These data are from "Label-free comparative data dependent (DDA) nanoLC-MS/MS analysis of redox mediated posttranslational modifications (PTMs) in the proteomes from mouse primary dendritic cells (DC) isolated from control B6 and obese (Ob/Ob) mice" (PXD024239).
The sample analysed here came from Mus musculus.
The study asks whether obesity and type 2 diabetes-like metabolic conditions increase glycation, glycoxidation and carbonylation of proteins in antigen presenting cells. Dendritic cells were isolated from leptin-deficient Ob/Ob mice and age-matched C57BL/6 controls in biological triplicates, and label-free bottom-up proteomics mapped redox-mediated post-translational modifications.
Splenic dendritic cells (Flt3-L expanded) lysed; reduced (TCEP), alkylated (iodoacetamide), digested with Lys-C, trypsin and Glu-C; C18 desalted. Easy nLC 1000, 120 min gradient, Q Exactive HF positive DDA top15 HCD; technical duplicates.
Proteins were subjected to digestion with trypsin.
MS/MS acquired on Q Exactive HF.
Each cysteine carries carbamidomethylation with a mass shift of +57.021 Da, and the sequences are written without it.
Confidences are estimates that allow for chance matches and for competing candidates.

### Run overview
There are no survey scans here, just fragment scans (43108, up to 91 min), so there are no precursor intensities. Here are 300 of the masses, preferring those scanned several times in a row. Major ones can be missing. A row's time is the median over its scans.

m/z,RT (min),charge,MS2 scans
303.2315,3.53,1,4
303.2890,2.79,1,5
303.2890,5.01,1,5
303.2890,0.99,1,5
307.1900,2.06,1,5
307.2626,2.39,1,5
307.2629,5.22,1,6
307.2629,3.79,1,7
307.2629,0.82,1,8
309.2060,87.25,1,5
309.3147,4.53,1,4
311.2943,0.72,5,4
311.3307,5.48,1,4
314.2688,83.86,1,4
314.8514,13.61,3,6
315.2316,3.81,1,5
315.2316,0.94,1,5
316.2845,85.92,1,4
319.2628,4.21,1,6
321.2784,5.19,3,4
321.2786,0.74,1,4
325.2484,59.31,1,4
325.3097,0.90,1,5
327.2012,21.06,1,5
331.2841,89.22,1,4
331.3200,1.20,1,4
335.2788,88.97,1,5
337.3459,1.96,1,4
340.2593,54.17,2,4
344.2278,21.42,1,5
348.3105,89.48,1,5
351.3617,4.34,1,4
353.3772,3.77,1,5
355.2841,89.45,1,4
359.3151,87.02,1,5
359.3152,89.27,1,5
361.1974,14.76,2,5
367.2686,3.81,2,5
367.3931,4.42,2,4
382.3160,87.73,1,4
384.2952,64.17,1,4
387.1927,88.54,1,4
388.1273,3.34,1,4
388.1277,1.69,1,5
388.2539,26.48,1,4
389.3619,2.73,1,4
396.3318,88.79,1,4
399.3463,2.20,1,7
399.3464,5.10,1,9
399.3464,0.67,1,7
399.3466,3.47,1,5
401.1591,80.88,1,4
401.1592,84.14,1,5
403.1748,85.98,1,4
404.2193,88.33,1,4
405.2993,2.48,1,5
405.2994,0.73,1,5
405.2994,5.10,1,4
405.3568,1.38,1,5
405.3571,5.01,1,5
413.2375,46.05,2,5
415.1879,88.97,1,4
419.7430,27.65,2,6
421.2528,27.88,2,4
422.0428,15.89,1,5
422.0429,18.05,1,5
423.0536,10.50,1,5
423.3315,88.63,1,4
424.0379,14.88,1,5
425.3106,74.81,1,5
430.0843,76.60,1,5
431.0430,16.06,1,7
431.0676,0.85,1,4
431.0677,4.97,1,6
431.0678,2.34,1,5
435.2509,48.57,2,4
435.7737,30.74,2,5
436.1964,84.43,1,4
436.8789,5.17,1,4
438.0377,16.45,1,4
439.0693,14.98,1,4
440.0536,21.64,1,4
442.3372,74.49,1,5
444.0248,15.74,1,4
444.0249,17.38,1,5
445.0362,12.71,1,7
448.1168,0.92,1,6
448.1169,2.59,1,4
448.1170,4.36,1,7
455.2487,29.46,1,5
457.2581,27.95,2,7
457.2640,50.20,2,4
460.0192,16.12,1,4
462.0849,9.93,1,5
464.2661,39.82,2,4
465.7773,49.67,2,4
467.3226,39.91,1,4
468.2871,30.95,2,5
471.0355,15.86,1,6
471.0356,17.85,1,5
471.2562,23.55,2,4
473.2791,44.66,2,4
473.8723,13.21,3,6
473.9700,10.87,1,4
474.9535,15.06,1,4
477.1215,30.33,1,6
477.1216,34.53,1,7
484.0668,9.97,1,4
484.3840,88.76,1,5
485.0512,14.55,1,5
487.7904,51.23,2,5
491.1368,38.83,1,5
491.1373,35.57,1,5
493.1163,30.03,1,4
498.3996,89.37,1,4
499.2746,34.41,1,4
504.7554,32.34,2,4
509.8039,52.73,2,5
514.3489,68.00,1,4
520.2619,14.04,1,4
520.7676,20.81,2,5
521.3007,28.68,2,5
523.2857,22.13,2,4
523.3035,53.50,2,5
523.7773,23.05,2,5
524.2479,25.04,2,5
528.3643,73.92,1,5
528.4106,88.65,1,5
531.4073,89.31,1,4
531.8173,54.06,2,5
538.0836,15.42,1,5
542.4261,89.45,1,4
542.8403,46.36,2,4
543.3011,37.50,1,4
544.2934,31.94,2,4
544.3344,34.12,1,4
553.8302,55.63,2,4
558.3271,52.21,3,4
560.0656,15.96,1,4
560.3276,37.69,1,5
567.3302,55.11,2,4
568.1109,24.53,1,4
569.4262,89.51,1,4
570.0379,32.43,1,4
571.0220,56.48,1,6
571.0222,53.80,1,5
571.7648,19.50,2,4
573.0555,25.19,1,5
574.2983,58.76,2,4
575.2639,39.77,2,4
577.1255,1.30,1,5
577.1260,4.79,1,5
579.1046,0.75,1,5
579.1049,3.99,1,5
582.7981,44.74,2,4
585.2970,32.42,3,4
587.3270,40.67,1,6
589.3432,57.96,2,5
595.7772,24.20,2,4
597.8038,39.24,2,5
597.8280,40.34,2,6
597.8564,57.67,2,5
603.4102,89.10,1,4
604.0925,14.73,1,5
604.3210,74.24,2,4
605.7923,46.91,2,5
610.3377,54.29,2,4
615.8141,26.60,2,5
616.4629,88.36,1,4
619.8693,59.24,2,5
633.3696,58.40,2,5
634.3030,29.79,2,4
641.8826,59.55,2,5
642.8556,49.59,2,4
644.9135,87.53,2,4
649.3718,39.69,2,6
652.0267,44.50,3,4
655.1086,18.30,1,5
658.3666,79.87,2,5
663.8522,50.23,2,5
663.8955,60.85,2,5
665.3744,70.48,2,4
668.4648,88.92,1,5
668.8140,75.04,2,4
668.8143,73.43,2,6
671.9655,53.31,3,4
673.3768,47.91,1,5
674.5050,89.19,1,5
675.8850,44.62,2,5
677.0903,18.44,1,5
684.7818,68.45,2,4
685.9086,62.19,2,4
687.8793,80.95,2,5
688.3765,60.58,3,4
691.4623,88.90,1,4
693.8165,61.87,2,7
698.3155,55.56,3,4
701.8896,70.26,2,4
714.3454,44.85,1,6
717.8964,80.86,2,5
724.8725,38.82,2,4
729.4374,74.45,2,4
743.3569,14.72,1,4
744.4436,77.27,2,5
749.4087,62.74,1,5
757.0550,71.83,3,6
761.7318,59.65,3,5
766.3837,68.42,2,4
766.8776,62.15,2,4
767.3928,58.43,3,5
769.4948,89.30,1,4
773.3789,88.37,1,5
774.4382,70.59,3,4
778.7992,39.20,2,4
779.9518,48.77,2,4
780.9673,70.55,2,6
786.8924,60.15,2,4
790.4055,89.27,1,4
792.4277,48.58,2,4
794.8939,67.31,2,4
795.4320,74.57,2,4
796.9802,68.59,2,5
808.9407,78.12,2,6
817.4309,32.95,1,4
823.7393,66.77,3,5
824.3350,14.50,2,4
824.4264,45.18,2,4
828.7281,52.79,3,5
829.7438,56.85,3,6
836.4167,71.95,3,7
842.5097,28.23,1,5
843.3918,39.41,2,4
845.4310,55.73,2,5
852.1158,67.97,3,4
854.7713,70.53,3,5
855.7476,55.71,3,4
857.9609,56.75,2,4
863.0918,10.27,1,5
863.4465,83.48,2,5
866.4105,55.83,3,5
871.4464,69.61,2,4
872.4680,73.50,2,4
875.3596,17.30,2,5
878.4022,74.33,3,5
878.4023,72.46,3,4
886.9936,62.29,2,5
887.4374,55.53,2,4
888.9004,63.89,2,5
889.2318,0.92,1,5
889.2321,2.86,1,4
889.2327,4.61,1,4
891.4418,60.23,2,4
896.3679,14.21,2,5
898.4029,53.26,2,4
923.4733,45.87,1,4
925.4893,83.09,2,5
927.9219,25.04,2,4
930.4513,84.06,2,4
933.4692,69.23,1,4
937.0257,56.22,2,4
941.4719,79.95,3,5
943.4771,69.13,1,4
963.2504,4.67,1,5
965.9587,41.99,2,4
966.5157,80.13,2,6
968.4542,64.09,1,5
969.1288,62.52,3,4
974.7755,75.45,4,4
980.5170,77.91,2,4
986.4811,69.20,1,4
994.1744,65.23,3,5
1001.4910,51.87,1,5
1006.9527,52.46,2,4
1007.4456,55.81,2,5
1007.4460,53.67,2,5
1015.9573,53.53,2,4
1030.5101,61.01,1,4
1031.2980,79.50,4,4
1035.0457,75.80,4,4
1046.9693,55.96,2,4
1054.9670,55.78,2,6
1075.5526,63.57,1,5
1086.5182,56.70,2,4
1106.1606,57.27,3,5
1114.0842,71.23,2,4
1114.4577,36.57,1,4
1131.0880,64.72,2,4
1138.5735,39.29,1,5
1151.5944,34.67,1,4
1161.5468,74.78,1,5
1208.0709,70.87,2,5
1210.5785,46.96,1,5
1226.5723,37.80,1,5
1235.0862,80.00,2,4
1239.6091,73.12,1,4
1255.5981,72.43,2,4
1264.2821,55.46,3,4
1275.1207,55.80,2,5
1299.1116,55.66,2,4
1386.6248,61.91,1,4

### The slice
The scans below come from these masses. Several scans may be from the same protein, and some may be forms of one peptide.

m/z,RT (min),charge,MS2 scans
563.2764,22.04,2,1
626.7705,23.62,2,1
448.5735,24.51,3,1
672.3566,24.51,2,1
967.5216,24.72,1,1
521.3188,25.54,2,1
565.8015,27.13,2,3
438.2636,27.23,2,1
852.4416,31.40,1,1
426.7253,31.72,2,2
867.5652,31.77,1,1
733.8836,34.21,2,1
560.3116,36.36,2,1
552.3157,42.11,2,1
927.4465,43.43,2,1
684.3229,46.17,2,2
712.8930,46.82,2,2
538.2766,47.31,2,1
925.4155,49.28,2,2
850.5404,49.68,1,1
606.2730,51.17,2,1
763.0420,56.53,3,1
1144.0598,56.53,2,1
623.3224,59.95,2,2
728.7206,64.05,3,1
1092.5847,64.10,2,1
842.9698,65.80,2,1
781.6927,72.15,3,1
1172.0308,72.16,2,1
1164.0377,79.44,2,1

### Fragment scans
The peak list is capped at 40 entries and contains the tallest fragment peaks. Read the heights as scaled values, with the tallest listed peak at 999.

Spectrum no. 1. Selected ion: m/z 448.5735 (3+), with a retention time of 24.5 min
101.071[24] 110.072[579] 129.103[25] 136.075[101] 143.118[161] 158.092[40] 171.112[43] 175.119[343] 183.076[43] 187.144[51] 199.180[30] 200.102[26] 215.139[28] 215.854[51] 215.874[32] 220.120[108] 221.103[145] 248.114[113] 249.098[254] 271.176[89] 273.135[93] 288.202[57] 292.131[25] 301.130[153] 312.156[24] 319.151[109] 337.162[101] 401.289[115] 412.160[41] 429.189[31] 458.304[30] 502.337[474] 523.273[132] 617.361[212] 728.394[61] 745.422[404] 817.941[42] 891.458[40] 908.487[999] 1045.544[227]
Peak assignments:
101.071,imm(Q)
110.072,imm(H)
136.075,imm(Y)
143.118,a2
158.092,y1-NH3
171.112,b2
175.119,y1
187.144,int TL-CO
200.102,int AQ
215.139,int TL
271.176,a3
273.135,int HY-CO
288.202,y2
292.131,int YQ
301.130,int HY
337.162,int AQH
401.289,y3
429.189,int QHY
502.337,y4
523.273,y8++
617.361,y5
728.394,y6-NH3
745.422,y6
891.458,y7-NH3
908.487,y7
1045.544,y8
Leading candidate: VAQHYQDTLIR - 0.99
From: Ras GTPase-activating-like protein IQGAP1 (Iqgap1, Q9JKF1)

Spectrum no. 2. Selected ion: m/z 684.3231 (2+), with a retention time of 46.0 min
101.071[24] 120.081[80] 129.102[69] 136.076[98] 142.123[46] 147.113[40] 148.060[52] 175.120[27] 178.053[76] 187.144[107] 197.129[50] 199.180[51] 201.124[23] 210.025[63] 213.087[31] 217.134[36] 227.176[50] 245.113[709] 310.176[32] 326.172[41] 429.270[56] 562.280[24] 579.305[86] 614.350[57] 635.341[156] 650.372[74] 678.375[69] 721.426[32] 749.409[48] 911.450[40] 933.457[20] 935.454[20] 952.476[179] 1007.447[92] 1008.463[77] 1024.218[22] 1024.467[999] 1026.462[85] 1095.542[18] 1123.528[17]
Peak assignments:
101.071,imm(Q)
120.081,imm(F)
148.060,y1
197.129,int VP
245.113,y2
326.172,y3-H2O
579.305,b4
678.375,b5
749.409,b6
1007.447,b8-NH3
1024.467,b8
1095.542,a9
1123.528,b9
Leading candidate: RFFQVACDVPE - 0.99
From: Ras GTPase-activating-like protein IQGAP1 (Iqgap1, Q9JKF1)

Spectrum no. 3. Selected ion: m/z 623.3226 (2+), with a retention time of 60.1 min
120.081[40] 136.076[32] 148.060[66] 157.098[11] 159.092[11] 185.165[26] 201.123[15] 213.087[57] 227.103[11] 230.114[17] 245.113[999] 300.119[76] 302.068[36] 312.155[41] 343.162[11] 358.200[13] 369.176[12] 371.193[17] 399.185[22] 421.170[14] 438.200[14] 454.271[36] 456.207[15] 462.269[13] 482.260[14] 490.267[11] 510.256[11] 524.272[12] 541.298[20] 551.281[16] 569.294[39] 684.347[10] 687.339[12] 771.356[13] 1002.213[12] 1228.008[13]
Peak assignments:
136.076,imm(Y)
148.060,y1
157.098,a2
213.087,int PD
227.103,y2-H2O
245.113,y2
300.119,b3
312.155,int PDV
358.200,y3
369.176,int PDVG
371.193,a4
399.185,b4
438.200,b5-H2O
456.207,b5
482.260,int PDVGL
541.298,a6
551.281,b6-H2O
569.294,b6
771.356,b8-H2O
Leading candidate: SPDVGLYGVIPE - 0.99
From: Ras GTPase-activating-like protein IQGAP1 (Iqgap1, Q9JKF1)

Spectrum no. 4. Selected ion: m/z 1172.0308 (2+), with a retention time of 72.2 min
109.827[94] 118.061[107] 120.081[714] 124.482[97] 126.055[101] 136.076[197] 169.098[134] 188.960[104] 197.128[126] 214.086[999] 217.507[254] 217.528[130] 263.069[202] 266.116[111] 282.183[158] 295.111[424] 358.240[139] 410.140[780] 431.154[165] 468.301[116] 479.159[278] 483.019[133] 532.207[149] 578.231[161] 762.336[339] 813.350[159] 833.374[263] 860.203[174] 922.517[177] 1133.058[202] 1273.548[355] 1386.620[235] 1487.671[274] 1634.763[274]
Peak assignments:
120.081,imm(F)
136.076,imm(Y)
263.069,int M[Oxidation]D
295.111,b2
410.140,b3
479.159,b4-H2O
578.231,b5-H2O
762.336,y6
833.374,y7
1273.548,y10
1386.620,y11
1487.671,y12
1634.763,y13
Leading candidate: FM[Oxidation]DSVIFTLYNYASNQREE - 0.90
From: Ras GTPase-activating-like protein IQGAP1 (Iqgap1, Q9JKF1)

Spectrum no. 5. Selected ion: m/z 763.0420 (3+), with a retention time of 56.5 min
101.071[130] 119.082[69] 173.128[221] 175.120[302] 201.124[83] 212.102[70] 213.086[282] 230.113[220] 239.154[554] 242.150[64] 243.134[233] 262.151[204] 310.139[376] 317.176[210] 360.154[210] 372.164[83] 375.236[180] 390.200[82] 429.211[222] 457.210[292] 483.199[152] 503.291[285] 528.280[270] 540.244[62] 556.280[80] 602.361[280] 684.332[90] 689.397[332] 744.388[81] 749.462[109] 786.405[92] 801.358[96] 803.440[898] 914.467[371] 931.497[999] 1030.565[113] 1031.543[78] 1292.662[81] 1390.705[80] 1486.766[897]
Peak assignments:
101.071,imm(Q)
173.128,int LS-CO
175.120,y1
201.124,int LS
212.102,b2-H2O
213.086,b2-NH3
230.113,b2
242.150,int QL
262.151,y2
310.139,int PPD
360.154,int PDF
375.236,y3
429.211,int VQNS
457.210,int PPDF
503.291,y4
556.280,int PPDFV
602.361,y5
684.332,int PPDFVQ
689.397,y6
786.405,y7-NH3
801.358,b8
803.440,y7
914.467,y8-NH3
931.497,y8
1030.565,y9
1292.662,y11
1486.766,y13
Leading candidate: TQAGGWAEPPDFVQNSVQLSR - 0.99
From: Ras GTPase-activating-like protein IQGAP1 (Iqgap1, Q9JKF1)

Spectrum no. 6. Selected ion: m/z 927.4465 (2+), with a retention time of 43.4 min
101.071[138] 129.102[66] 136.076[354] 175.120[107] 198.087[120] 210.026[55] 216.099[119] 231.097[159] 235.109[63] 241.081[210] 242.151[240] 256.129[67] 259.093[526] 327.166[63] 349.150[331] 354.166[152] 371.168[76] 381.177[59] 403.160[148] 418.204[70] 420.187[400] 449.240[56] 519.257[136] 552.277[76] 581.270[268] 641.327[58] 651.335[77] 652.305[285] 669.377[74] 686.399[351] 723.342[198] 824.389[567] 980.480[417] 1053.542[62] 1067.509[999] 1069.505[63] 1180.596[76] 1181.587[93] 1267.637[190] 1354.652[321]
Peak assignments:
101.071,imm(Q)
136.076,imm(Y)
198.087,int QS-H2O
216.099,int QS
231.097,a2
235.109,int AY
241.081,b2-H2O
242.151,int IQ
259.093,b2
349.150,int AYN
354.166,b3-H2O
418.204,y3
420.187,int AAYN
581.270,y4
652.305,y5
723.342,y6
824.389,y7
980.480,y9
1067.509,y10
1180.596,y11
1267.637,y12
1354.652,y13
Leading candidate: EEIQSSISGVTAAYNRE - 0.99
From: Ras GTPase-activating-like protein IQGAP1 (Iqgap1, Q9JKF1)

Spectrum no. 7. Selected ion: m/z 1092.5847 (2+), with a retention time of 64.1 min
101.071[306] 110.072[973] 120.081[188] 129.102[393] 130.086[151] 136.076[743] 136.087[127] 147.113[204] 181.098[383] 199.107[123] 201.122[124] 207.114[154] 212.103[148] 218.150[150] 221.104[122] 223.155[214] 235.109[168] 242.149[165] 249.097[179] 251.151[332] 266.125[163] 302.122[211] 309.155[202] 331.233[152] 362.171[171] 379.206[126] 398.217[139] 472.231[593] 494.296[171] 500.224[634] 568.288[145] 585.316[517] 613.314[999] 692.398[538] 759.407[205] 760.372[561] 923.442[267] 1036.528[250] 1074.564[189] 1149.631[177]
Peak assignments:
101.071,imm(Q)
110.072,imm(H)
120.081,imm(F)
129.102,y1-H2O
130.086,y1-NH3
136.076,imm(Y)
147.113,y1
181.098,int PT-H2O
199.107,int PT
201.122,y2-NH3
207.114,a2
212.103,int NP
218.150,y2
223.155,int HL-CO
235.109,b2
242.149,int LQ
251.151,int HL
266.125,int QH
331.233,y3
362.171,int PTY
379.206,int QHL
398.217,int HLF
472.231,a4
494.296,y4
500.224,b4
585.316,a5
613.314,b5
692.398,y6
760.372,b6
923.442,b7
1036.528,b8
Leading candidate: AYQHLFYLLQTNPTYLAK - 0.90
From: Ras GTPase-activating-like protein IQGAP1 (Iqgap1, Q9JKF1)

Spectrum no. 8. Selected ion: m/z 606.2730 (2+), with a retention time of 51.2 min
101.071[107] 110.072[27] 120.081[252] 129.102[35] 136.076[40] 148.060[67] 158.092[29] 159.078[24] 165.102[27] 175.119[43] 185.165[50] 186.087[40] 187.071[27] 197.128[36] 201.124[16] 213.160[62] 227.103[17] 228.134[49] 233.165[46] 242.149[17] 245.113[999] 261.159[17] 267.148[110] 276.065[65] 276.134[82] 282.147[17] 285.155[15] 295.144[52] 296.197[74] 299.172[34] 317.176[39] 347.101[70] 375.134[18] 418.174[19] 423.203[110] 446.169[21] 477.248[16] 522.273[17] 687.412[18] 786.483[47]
Compared with scan 2, this peptide measures about 156.10 Da lighter. Recurring here: that scan's y1 and y2. Moved by the same mass: that scan's b4 to 423.203 (b3 here), b5 to 522.273 (b4 here).
Peak assignments:
101.071,imm(Q)
120.081,imm(F)
148.060,y1
197.128,int VP
227.103,y2-H2O
228.134,int QV
245.113,y2
267.148,a2
276.065,int CD
276.134,int FQ
295.144,b2
299.172,int QVA
347.101,int ACD
375.134,int CDV
423.203,b3
446.169,int VACD
522.273,b4
Leading candidate: FFQVACDVPE - 0.99
From: Ras GTPase-activating-like protein IQGAP1 (Iqgap1, Q9JKF1)

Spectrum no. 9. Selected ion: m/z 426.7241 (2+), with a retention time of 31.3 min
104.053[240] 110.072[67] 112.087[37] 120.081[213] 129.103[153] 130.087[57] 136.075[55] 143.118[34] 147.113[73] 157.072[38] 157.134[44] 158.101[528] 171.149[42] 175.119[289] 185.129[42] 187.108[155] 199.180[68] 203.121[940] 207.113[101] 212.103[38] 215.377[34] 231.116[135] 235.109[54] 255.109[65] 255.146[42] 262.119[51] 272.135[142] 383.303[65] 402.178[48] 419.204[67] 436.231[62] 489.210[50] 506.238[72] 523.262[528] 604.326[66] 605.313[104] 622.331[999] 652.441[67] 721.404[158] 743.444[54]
Peak assignments:
104.053,imm(M)
112.087,imm(R-NH3)
120.081,imm(F)
175.119,y1
187.108,int VS
203.121,a2
207.113,int SF-CO
231.116,b2
235.109,int SF
262.119,int FN
272.135,y2-NH3
419.204,y3-NH3
436.231,y3
506.238,y4-NH3
523.262,y4
604.326,y5-H2O
622.331,y5
721.404,y6
Leading candidate: MVVSFNR - 0.99
From: Ras GTPase-activating-like protein IQGAP1 (Iqgap1, Q9JKF1) (or a close relative)

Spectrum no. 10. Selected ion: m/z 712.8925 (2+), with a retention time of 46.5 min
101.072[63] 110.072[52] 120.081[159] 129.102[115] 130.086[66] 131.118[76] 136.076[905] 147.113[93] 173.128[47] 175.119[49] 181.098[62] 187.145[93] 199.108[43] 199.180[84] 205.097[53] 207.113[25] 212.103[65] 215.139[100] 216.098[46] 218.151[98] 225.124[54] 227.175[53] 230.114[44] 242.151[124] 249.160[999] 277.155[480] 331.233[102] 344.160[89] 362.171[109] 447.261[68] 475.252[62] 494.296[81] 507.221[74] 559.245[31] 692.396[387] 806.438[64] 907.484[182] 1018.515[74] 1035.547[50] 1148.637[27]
Against scan 7, the neutral mass is about 759.38 Da lighter. The peaks in common include scan 7's y1, y2, y3, y4 and y6.
Peak assignments:
101.072,imm(Q)
129.102,y1-H2O
130.086,y1-NH3
136.076,imm(Y)
147.113,y1
181.098,int PT-H2O
199.108,int PT
199.180,int LL-CO
212.103,int NP
216.098,int TN
218.151,y2
227.175,int LL
230.114,int QT
242.151,int LQ
249.160,a2
277.155,b2
331.233,y3
344.160,int PTY-H2O
362.171,int PTY
475.252,int PTYL
494.296,y4
692.396,y6
806.438,y7
907.484,y8
1018.515,y9-NH3
1035.547,y9
1148.637,y10
Leading candidate: YLLQTNPTYLAK - 0.99
From: Ras GTPase-activating-like protein IQGAP1 (Iqgap1, Q9JKF1)

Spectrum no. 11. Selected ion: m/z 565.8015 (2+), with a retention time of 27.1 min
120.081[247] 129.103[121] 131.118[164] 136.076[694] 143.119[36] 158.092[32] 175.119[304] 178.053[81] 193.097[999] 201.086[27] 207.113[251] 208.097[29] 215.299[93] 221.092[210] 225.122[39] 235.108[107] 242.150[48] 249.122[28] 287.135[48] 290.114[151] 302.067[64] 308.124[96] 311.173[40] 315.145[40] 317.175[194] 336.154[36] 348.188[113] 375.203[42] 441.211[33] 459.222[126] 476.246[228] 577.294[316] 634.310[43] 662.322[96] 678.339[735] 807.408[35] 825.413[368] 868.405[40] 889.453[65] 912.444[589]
Peak assignments:
129.103,y1-H2O
225.122,b2-NH3
242.150,b2
348.188,y3
459.222,y4-NH3
476.246,y4
662.322,y5
889.453,y8
Leading candidate: IQGGIWQSNK - 0.80
From: Ras GTPase-activating-like protein IQGAP1 (Iqgap1, Q9JKF1), if the peptide is right

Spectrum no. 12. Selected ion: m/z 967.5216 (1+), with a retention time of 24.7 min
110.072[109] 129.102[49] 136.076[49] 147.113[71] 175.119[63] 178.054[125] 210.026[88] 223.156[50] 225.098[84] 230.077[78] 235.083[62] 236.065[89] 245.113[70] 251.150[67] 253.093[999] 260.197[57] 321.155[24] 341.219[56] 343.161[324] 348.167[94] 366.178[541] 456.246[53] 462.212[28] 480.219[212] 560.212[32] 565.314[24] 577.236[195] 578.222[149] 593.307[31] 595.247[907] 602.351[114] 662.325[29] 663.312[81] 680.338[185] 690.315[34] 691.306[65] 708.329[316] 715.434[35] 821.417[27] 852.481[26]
Peak assignments:
110.072,imm(H)
129.102,y1-H2O
147.113,y1
223.156,int HI-CO
225.098,a2
230.077,int ND
251.150,int HI
253.093,b2
260.197,y2
343.161,int IND
366.178,b3
456.246,int INDI
462.212,b4-H2O
480.219,b4
577.236,b5-H2O
578.222,b5-NH3
595.247,b5
602.351,y5
680.338,a6
690.315,b6-H2O
691.306,b6-NH3
708.329,b6
715.434,y6
821.417,b7
Leading candidate: DHINDIIK - 0.99
From: Ras GTPase-activating-like protein IQGAP1 (Iqgap1, Q9JKF1)

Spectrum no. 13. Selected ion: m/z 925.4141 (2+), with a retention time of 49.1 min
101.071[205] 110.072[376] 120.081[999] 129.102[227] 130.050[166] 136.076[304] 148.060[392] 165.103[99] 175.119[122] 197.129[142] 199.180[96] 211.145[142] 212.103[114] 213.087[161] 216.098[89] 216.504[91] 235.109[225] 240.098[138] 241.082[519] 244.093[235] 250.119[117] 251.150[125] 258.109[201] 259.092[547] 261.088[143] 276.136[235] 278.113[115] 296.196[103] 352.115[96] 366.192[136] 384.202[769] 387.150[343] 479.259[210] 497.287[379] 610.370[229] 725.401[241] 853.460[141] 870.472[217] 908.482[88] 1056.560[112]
Peak assignments:
101.071,imm(Q)
110.072,imm(H)
120.081,imm(F)
130.050,y1-H2O
148.060,y1
216.098,int QS
240.098,int QE-H2O
244.093,int DQ
251.150,int HL
258.109,int QE
259.092,y2-H2O
276.136,int FQ
366.192,b3-H2O
384.202,b3
387.150,y3-H2O
479.259,int HLLD
497.287,b4
610.370,b5
725.401,b6
853.460,b7
Leading candidate: FVHLLDQSDQDFQEE - 0.90
From: Ras GTPase-activating-like protein IQGAP1 (Iqgap1, Q9JKF1)

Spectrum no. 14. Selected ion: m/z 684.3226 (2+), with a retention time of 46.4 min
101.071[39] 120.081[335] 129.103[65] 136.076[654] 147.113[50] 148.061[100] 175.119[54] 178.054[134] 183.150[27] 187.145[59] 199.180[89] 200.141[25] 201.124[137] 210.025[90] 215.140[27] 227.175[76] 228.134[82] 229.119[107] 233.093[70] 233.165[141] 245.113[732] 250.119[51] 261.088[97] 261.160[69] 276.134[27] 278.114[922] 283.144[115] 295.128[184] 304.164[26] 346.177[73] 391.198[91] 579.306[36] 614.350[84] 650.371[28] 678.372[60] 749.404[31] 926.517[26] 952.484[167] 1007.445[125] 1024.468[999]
Same precursor as scan 2 and at about the same time. Shared peaks include scan 2's b4, b5, b6, b8, y1 and y2.
Peak assignments:
101.071,imm(Q)
120.081,imm(F)
148.061,y1
245.113,y2
579.306,b4
678.372,b5
749.404,b6
1007.445,b8-NH3
1024.468,b8
Leading candidate: RFFQVACDVPE - 0.99
From: Ras GTPase-activating-like protein IQGAP1 (Iqgap1, Q9JKF1)

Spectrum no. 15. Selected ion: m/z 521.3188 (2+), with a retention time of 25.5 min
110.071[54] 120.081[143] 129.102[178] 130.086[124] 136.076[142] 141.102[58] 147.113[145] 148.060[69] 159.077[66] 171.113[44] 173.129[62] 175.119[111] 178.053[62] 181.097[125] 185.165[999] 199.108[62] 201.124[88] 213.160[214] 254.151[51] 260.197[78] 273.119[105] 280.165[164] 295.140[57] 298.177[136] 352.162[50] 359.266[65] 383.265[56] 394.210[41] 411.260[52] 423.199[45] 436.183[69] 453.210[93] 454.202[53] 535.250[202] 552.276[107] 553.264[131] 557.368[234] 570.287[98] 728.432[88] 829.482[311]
Peak assignments:
129.102,y1-H2O
130.086,y1-NH3
147.113,y1
159.077,int TG
171.113,int PT-CO
173.129,int VT-CO
181.097,int PT-H2O
185.165,a2
199.108,int PT
201.124,int VT
213.160,b2
260.197,y2
273.119,int TGN
280.165,int PTV-H2O
298.177,int PTV
359.266,y3
411.260,int PTVI
557.368,y5
728.432,y7
829.482,y8
Leading candidate: IVTGNPTVIK - 0.99
From: Ras GTPase-activating-like protein IQGAP1 (Iqgap1, Q9JKF1) (or a close relative)

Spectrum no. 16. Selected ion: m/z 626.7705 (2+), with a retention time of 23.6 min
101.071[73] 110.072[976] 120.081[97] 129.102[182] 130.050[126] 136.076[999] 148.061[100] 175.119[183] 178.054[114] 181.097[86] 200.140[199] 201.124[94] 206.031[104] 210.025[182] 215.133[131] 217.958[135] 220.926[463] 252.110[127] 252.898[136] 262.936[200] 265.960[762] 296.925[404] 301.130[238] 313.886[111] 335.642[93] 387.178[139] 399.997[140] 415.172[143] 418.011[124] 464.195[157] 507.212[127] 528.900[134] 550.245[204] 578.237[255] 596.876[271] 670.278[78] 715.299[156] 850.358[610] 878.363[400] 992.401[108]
Peak assignments:
110.072,imm(H)
130.050,y1-H2O
136.076,imm(Y)
148.061,y1
387.178,a4
415.172,b4
464.195,int YHY
550.245,a5
578.237,b5
850.358,a7
878.363,b7
992.401,b8
Leading candidate: GGYHYYHNLE - 0.98
From: Ras GTPase-activating-like protein IQGAP1 (Iqgap1, Q9JKF1)

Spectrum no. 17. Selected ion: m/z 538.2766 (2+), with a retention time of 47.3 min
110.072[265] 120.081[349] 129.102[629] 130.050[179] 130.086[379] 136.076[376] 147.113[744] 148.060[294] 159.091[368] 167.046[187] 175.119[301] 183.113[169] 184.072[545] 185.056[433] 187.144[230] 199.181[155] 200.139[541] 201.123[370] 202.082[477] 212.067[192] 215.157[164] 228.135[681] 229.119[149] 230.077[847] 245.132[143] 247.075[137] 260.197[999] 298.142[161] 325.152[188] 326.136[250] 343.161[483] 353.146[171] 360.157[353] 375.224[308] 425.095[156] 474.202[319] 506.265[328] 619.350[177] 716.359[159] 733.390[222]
Peak assignments:
129.102,y1-H2O
130.086,y1-NH3
147.113,y1
200.139,int LN-CO
201.123,int DL-CO
202.082,a2
212.067,b2-H2O
228.135,int LN
229.119,int DL
230.077,b2
245.132,int LM
247.075,int MD
260.197,y2
325.152,b3-H2O
326.136,b3-NH3
343.161,b3
360.157,int LMD
375.224,y3
474.202,int NLMD
506.265,y4
619.350,y5
716.359,y6-NH3
733.390,y6
Leading candidate: NDLNLMDIK - 0.99
From: Ras GTPase-activating-like protein IQGAP1 (Iqgap1, Q9JKF1)

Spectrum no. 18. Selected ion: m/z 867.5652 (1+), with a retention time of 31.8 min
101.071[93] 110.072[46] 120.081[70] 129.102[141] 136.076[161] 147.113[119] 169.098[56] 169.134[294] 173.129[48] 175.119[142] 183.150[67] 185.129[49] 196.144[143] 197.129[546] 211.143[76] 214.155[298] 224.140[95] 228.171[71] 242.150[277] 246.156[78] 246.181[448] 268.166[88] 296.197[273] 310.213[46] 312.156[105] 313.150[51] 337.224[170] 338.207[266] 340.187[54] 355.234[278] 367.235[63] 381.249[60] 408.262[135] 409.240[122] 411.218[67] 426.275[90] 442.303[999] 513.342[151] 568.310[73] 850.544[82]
Peak assignments:
101.071,a1
129.102,y1-H2O
147.113,y1
169.098,int AP
169.134,int PV-CO
185.129,int LA
197.129,int PV
214.155,a2
228.171,y2-H2O
242.150,b2
246.181,y2
268.166,int APV
296.197,int PVV
355.234,b3
367.235,int APVV
381.249,int LAPV
408.262,b4-H2O
426.275,b4
442.303,y4
513.342,y5
850.544,parent-NH3
Leading candidate: QILAPVVK - 0.50; QLLAPVVK - 0.50
The I/L forms fit the peaks equally well.
From: Ras GTPase-activating-like protein IQGAP1 (Iqgap1, Q9JKF1) (or a close relative)

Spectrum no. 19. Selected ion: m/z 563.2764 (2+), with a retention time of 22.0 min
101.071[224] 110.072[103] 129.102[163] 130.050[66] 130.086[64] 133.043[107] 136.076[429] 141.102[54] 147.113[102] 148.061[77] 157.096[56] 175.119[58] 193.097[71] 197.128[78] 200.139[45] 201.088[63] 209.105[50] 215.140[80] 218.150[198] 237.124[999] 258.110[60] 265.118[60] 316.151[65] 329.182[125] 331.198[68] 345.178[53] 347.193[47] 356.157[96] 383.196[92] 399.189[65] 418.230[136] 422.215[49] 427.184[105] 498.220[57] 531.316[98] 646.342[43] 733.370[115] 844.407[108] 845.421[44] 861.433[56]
Peak assignments:
101.071,imm(Q)
129.102,y1-H2O
130.086,y1-NH3
136.076,imm(Y)
147.113,y1
200.139,y2-H2O
201.088,int AE
218.150,y2
237.124,a2
265.118,b2
316.151,int SDL
329.182,y3-H2O
347.193,y3
418.230,y4
422.215,y8-H2O++
531.316,y5
646.342,y6
733.370,y7
844.407,y8-NH3
861.433,y8
Leading candidate: TYQSDLAEAK - 0.99
From: Ras GTPase-activating-like protein IQGAP1 (Iqgap1, Q9JKF1)

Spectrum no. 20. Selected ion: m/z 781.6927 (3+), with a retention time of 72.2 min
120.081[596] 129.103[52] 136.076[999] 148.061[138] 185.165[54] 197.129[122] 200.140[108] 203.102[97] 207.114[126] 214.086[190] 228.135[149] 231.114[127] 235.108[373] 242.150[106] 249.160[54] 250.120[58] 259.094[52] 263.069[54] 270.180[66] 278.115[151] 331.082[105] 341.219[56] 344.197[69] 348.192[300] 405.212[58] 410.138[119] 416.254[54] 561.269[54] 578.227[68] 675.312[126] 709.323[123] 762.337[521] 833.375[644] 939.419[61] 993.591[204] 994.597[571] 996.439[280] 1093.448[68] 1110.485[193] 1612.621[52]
The same neutral mass as scan 4, at another charge and at about the same time. The peaks in common include that scan's b3, y6 and y7.
Peak assignments:
120.081,imm(F)
136.076,imm(Y)
148.061,y1
207.114,int YA-CO
231.114,b2-CH4SO
235.108,int YA
250.120,int YN-CO
259.094,y2-H2O
263.069,int M[Oxidation]D
278.115,int YN
410.138,b3
561.269,y4
578.227,b5-H2O
675.312,y5
709.323,b6
762.337,y6
833.375,y7
939.419,b8-H2O
996.439,y8
1093.448,y9-NH3
1110.485,y9
Leading candidate: FM[Oxidation]DSVIFTLYNYASNQREE - 0.99
From: Ras GTPase-activating-like protein IQGAP1 (Iqgap1, Q9JKF1)

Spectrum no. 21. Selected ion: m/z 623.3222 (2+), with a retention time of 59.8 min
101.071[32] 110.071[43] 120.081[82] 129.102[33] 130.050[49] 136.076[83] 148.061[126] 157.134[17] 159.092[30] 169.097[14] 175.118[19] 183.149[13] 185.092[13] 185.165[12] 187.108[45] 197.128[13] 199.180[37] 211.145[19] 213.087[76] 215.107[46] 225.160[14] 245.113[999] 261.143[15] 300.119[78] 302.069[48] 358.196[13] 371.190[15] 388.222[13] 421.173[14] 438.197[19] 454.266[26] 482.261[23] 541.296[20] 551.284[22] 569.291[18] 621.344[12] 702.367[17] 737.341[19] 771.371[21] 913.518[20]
The same precursor as scan 3 and at about the same time. Shared peaks include scan 3's b3, b6, y1, y2 and y3.
Peak assignments:
130.050,y1-H2O
136.076,imm(Y)
148.061,y1
183.149,int IP-CO
185.092,b2
211.145,int IP
213.087,int PD
245.113,y2
300.119,b3
358.196,y3
438.197,b5-H2O
482.261,int PDVGL
541.296,a6
551.284,b6-H2O
569.291,b6
771.371,b8-H2O
Leading candidate: SPDVGLYGVIPE - 0.99
From: Ras GTPase-activating-like protein IQGAP1 (Iqgap1, Q9JKF1)

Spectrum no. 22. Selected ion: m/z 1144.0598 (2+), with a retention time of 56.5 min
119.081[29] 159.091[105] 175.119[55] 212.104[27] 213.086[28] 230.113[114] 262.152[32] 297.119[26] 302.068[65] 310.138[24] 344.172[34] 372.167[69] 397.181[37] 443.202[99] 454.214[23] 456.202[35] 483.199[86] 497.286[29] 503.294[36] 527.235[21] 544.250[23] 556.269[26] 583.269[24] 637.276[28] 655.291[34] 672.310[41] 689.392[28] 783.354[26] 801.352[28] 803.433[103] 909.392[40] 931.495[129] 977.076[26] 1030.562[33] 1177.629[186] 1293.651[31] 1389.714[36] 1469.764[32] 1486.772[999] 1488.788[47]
Same neutral mass as scan 5, at another charge and at about the same time. The peaks in common include scan 5's y1, y2, y4, y6, y7, y8, y9 and y13.
Peak assignments:
159.091,imm(W)
175.119,y1
212.104,b2-H2O
213.086,b2-NH3
230.113,b2
262.152,y2
310.138,int PPD
372.167,int AGGW
397.181,b5-H2O
503.294,y4
583.269,b6-H2O
655.291,b7-NH3
672.310,b7
689.392,y6
801.352,b8
803.433,y7
931.495,y8
1030.562,y9
1177.629,y10
1389.714,y12
1486.772,y13
Leading candidate: TQAGGWAEPPDFVQNSVQLSR - 0.99
From: Ras GTPase-activating-like protein IQGAP1 (Iqgap1, Q9JKF1)

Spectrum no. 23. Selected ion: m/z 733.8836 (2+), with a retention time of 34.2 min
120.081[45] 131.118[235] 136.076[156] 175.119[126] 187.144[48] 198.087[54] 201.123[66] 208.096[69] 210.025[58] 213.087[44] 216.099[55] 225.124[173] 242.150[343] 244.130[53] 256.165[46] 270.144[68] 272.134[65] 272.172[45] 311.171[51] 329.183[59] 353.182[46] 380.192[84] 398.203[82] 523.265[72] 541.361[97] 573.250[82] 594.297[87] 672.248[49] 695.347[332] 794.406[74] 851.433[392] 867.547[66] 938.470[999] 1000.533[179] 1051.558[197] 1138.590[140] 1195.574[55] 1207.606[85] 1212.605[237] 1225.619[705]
Peak assignments:
136.076,imm(Y)
175.119,y1
198.087,int QS-H2O
201.123,int SI
216.099,int QS
225.124,b2-NH3
242.150,b2
244.130,int SGV
272.134,y2-NH3
311.171,b3-H2O
329.183,b3
398.203,b4-H2O
523.265,y4
594.297,y5
695.347,y6
794.406,y7
851.433,y8
938.470,y9
1051.558,y10
1138.590,y11
1207.606,y12-H2O
1225.619,y12
Leading candidate: IQSSISGVTAAYNR - 0.99
From: Ras GTPase-activating-like protein IQGAP1 (Iqgap1, Q9JKF1)

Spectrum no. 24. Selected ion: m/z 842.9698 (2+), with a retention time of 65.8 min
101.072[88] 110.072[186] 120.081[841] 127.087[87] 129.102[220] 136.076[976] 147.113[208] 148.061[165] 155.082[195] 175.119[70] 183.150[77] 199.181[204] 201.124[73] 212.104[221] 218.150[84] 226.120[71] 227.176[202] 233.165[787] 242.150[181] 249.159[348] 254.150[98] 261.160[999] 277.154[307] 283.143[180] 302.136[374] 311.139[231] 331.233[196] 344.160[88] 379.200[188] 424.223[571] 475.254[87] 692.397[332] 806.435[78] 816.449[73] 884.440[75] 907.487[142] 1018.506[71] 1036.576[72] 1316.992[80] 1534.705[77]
Compared with scan 10, this peptide measures about 260.15 Da heavier. Recurring here: that scan's y1, y2, y3, y6, y7 and y8.
Peak assignments:
101.072,imm(Q)
120.081,imm(F)
129.102,y1-H2O
136.076,imm(Y)
147.113,y1
199.181,int LL-CO
201.124,y2-NH3
212.104,int NP
218.150,y2
227.176,int LL
233.165,a2
242.150,int LQ
249.159,int YL-CO
261.160,b2
277.154,int YL
283.143,int FY-CO
311.139,int FY
331.233,y3
424.223,b3
475.254,int PTYL
692.397,y6
806.435,y7
907.487,y8
Leading candidate: LFYLLQTNPTYLAK - 0.99
From: Ras GTPase-activating-like protein IQGAP1 (Iqgap1, Q9JKF1)

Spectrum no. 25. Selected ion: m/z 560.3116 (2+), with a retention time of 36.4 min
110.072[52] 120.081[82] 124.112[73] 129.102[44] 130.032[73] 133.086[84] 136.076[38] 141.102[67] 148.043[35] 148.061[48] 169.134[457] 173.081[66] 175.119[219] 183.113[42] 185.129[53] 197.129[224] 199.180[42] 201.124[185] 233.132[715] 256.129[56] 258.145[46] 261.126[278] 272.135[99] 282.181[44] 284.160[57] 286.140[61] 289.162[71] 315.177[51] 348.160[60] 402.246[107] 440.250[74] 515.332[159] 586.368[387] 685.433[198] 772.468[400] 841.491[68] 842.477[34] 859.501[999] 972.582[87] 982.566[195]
Peak assignments:
175.119,y1
183.113,int LS-H2O
185.129,int AL
197.129,b2-CH4SO
201.124,int LS
233.132,a2
258.145,int SVA
261.126,b2
272.135,y2-NH3
284.160,b3-CH4SO
289.162,y2
348.160,b3
402.246,y3
515.332,y4
586.368,y5
685.433,y6
772.468,y7
841.491,y8-H2O
842.477,y8-NH3
859.501,y8
972.582,y9
Leading candidate: M[Oxidation]LSSVALINR - 0.99
From: Ras GTPase-activating-like protein IQGAP1 (Iqgap1, Q9JKF1)

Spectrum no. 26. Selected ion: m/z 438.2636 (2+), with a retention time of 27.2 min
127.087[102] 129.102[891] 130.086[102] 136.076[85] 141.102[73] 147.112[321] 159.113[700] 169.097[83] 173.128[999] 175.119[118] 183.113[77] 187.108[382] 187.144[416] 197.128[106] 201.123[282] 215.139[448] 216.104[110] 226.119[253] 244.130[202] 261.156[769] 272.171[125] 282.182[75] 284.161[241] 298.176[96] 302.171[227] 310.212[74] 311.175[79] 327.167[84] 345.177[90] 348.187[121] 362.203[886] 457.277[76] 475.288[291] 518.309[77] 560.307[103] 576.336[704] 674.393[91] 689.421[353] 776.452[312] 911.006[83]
Peak assignments:
129.102,y1-H2O
130.086,y1-NH3
147.112,y1
159.113,a2
169.097,b2-H2O
173.128,int SL-CO
183.113,int SL-H2O
187.108,b2
187.144,int LT-CO
197.128,int LT-H2O
201.123,int SL
215.139,int LT
244.130,y2-NH3
261.156,y2
282.182,b3-H2O
284.161,int SLT-H2O
302.171,int SLT
345.177,y3-NH3
362.203,y3
457.277,y4-H2O
475.288,y4
576.336,y5
689.421,y6
776.452,y7
Leading candidate: VSLTLTNK - 0.99
From: Ras GTPase-activating-like protein IQGAP1 (Iqgap1, Q9JKF1)

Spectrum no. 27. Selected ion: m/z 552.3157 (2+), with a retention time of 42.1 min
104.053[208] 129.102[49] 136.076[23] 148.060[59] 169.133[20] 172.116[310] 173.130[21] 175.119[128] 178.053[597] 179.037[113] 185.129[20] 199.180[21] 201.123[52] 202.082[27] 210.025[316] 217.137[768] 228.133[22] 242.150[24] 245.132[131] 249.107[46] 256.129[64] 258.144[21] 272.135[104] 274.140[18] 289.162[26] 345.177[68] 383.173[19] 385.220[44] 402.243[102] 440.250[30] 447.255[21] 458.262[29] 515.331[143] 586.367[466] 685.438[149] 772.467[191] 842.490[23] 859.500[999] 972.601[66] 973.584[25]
Relative to scan 25, the neutral mass is about 15.99 Da lighter. Shared peaks include scan 25's y1, y2, y3, y4, y5, y6, y7 and y8. Moved by the same mass: that scan's b2 to 245.132.
Peak assignments:
104.053,imm(M)
173.130,int LS-CO
175.119,y1
185.129,int AL
201.123,int LS
217.137,a2
228.133,int IN
245.132,b2
256.129,int SSV-H2O
258.144,int SVA
272.135,y2-NH3
274.140,int SSV
289.162,y2
345.177,int SSVA
385.220,y3-NH3
402.243,y3
515.331,y4
586.367,y5
685.438,y6
772.467,y7
859.500,y8
Leading candidate: MLSSVALINR - 0.99
From: Ras GTPase-activating-like protein IQGAP1 (Iqgap1, Q9JKF1)

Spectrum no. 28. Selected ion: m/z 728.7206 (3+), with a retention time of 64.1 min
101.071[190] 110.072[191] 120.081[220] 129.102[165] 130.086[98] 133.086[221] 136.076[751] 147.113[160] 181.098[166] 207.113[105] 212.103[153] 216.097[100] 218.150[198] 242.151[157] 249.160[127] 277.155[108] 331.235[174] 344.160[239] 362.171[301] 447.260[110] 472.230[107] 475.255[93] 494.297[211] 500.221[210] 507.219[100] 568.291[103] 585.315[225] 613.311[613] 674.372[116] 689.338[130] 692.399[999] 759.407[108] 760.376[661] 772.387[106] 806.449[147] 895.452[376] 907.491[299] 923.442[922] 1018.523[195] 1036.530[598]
The same neutral mass as scan 7, in a different charge state and at about the same time. The peaks in common include that scan's b6, b7, b8, y1, y2, y3, y4 and y6.
Peak assignments:
101.071,imm(Q)
110.072,imm(H)
120.081,imm(F)
129.102,y1-H2O
130.086,y1-NH3
136.076,imm(Y)
147.113,y1
207.113,a2
212.103,int NP
216.097,int TN
218.150,y2
242.151,int LQ
249.160,int YL-CO
277.155,int YL
331.235,y3
344.160,int QTN
362.171,int PTY
472.230,a4
475.255,int PTYL
494.297,y4
500.221,b4
585.315,a5
613.311,b5
692.399,y6
760.376,b6
806.449,y7
895.452,a7
907.491,y8
923.442,b7
1018.523,b8-H2O
1036.530,b8
Leading candidate: AYQHLFYLLQTNPTYLAK - 0.99
From: Ras GTPase-activating-like protein IQGAP1 (Iqgap1, Q9JKF1)

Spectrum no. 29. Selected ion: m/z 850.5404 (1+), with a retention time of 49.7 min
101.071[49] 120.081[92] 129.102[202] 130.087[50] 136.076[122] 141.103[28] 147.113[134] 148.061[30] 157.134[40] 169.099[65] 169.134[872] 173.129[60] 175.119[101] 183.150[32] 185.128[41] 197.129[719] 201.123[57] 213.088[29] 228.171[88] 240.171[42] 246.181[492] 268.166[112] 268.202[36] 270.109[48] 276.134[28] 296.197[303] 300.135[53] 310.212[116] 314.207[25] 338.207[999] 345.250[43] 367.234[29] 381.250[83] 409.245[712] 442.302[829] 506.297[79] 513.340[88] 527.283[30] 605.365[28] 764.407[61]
Peak assignments:
101.071,imm(Q)
129.102,y1-H2O
141.103,int AP-CO
147.113,y1
157.134,int LA-CO
169.099,int AP
185.128,int LA
197.129,a2
228.171,y2-H2O
246.181,y2
268.166,int APV
296.197,int PVV
310.212,a3
338.207,b3
345.250,y3
367.234,int APVV
381.250,a4
409.245,b4
442.302,y4
506.297,b5
513.340,y5
605.365,b6
Leading candidate: [Gln->pyro-Glu]-QILAPVVK - 0.50; [Gln->pyro-Glu]-QLLAPVVK - 0.50
The I/L forms fit the peaks equally well.
From: Ras GTPase-activating-like protein IQGAP1 (Iqgap1, Q9JKF1) (or a close relative)

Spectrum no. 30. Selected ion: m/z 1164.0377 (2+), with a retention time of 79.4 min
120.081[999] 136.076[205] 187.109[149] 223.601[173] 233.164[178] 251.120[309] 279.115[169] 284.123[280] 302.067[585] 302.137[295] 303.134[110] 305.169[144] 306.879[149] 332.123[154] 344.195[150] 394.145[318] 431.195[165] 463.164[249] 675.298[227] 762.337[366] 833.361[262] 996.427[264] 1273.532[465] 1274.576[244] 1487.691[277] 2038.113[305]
Relative to scan 4, this peptide measures about 15.99 Da lighter. Shared peaks include scan 4's y6, y7, y10 and y12. Moved by the same mass: scan 4's b3 to 394.145.
Peak assignments:
120.081,imm(F)
136.076,imm(Y)
251.120,a2
279.115,b2
394.145,b3
463.164,b4-H2O
675.298,y5
762.337,y6
833.361,y7
996.427,y8
1273.532,y10
1487.691,y12
Leading candidate: FMDSVIFTLYNYASNQREE - 0.90
From: Ras GTPase-activating-like protein IQGAP1 (Iqgap1, Q9JKF1)

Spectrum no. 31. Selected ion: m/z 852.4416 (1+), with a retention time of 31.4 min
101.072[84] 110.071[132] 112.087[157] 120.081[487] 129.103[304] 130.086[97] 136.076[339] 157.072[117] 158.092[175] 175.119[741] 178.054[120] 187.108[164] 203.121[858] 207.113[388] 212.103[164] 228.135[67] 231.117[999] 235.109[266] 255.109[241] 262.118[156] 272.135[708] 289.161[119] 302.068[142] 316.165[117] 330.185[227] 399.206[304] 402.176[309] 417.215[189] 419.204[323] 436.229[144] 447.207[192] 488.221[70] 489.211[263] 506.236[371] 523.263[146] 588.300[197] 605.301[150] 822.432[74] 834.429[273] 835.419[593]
The same neutral mass as scan 9, at another charge and at about the same time. Shared peaks include scan 9's b2, y1, y3 and y4.
Peak assignments:
112.087,imm(R-NH3)
120.081,imm(F)
175.119,y1
187.108,int VS
203.121,a2
207.113,int SF-CO
231.117,b2
235.109,int SF
262.118,int FN
289.161,y2
330.185,b3
399.206,b4-H2O
417.215,b4
436.229,y3
506.236,y4-NH3
523.263,y4
605.301,y5-NH3
834.429,parent-H2O
835.419,parent-NH3
Leading candidate: MVVSFNR - 0.99
From: Ras GTPase-activating-like protein IQGAP1 (Iqgap1, Q9JKF1) (or a close relative)

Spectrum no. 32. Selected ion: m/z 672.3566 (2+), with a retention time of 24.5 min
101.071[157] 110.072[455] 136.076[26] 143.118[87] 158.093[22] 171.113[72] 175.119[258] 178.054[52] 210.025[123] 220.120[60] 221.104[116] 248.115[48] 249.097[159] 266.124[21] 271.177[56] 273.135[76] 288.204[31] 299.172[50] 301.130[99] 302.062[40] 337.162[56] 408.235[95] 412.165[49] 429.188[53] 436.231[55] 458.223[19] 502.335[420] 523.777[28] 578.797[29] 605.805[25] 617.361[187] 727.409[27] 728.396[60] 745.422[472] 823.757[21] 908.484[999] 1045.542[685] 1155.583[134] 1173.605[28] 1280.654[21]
Same neutral mass as scan 1, in a different charge state and at about the same time. The peaks in common include scan 1's b2, y1, y2, y4, y5, y6, y7 and y8.
Peak assignments:
101.071,imm(Q)
110.072,imm(H)
136.076,imm(Y)
143.118,a2
158.093,y1-NH3
171.113,b2
175.119,y1
266.124,int QH
271.177,a3
273.135,int HY-CO
288.204,y2
299.172,b3
301.130,int HY
337.162,int AQH
408.235,a4
429.188,int QHY
436.231,b4
458.223,int QDTL
502.335,y4
578.797,y9-NH3++
617.361,y5
727.409,y6-H2O
728.396,y6-NH3
745.422,y6
908.484,y7
1045.542,y8
1155.583,y9-H2O
1173.605,y9
Leading candidate: VAQHYQDTLIR - 0.99
From: Ras GTPase-activating-like protein IQGAP1 (Iqgap1, Q9JKF1)

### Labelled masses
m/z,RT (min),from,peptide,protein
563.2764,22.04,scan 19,TYQSDLAEAK,Iqgap1
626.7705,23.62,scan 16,GGYHYYHNLE,Iqgap1
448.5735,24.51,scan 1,VAQHYQDTLIR,Iqgap1
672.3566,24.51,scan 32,VAQHYQDTLIR,Iqgap1
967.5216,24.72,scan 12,DHINDIIK,Iqgap1
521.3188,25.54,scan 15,IVTGNPTVIK,Iqgap1 (or a close relative)
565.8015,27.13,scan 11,IQGGIWQSNK (uncertain),"Iqgap1, if the peptide is right"
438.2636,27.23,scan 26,VSLTLTNK,Iqgap1
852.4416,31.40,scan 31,MVVSFNR,Iqgap1 (or a close relative)
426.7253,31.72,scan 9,MVVSFNR,Iqgap1 (or a close relative)
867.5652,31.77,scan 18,QILAPVVK (I or L uncertain),Iqgap1 (or a close relative)
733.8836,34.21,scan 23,IQSSISGVTAAYNR,Iqgap1
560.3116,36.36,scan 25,M[Oxidation]LSSVALINR,Iqgap1
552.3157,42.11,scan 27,MLSSVALINR,Iqgap1
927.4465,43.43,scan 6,EEIQSSISGVTAAYNRE,Iqgap1
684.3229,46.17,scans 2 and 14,RFFQVACDVPE,Iqgap1
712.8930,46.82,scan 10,YLLQTNPTYLAK,Iqgap1
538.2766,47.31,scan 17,NDLNLMDIK,Iqgap1
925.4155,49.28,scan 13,FVHLLDQSDQDFQEE,Iqgap1
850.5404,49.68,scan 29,[Gln->pyro-Glu]-QILAPVVK (I or L uncertain),Iqgap1 (or a close relative)
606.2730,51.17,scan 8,FFQVACDVPE,Iqgap1
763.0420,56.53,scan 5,TQAGGWAEPPDFVQNSVQLSR,Iqgap1
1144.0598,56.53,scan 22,TQAGGWAEPPDFVQNSVQLSR,Iqgap1
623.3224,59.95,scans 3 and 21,SPDVGLYGVIPE,Iqgap1
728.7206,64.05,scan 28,AYQHLFYLLQTNPTYLAK,Iqgap1
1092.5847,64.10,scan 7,AYQHLFYLLQTNPTYLAK,Iqgap1
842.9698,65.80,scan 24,LFYLLQTNPTYLAK,Iqgap1
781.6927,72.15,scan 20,FM[Oxidation]DSVIFTLYNYASNQREE,Iqgap1
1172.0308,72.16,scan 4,FM[Oxidation]DSVIFTLYNYASNQREE,Iqgap1
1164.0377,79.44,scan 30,FMDSVIFTLYNYASNQREE,Iqgap1

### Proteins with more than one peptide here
- Scans 1, 2, 3, 4, 5, 6, 7, 8, 9, 10, 12, 13, 14, 15, 16, 17, 18, 19, 20, 21, 22, 23, 24, 25, 26, 27, 28, 29, 30, 31 and 32: 21 peptides of Ras GTPase-activating-like protein IQGAP1 (Iqgap1, Q9JKF1). These scans cover residues 456-465, 575-585, 648-659, 663-672, 692-739, 834-841, 872-886, 908-916, 971-988, 1001-1019, 1044-1060, 1070-1077, 1264-1274 and 1361-1368 of its 1657 residues. 3 of the peptides could also come from a close relative. Scan 11 may belong here too.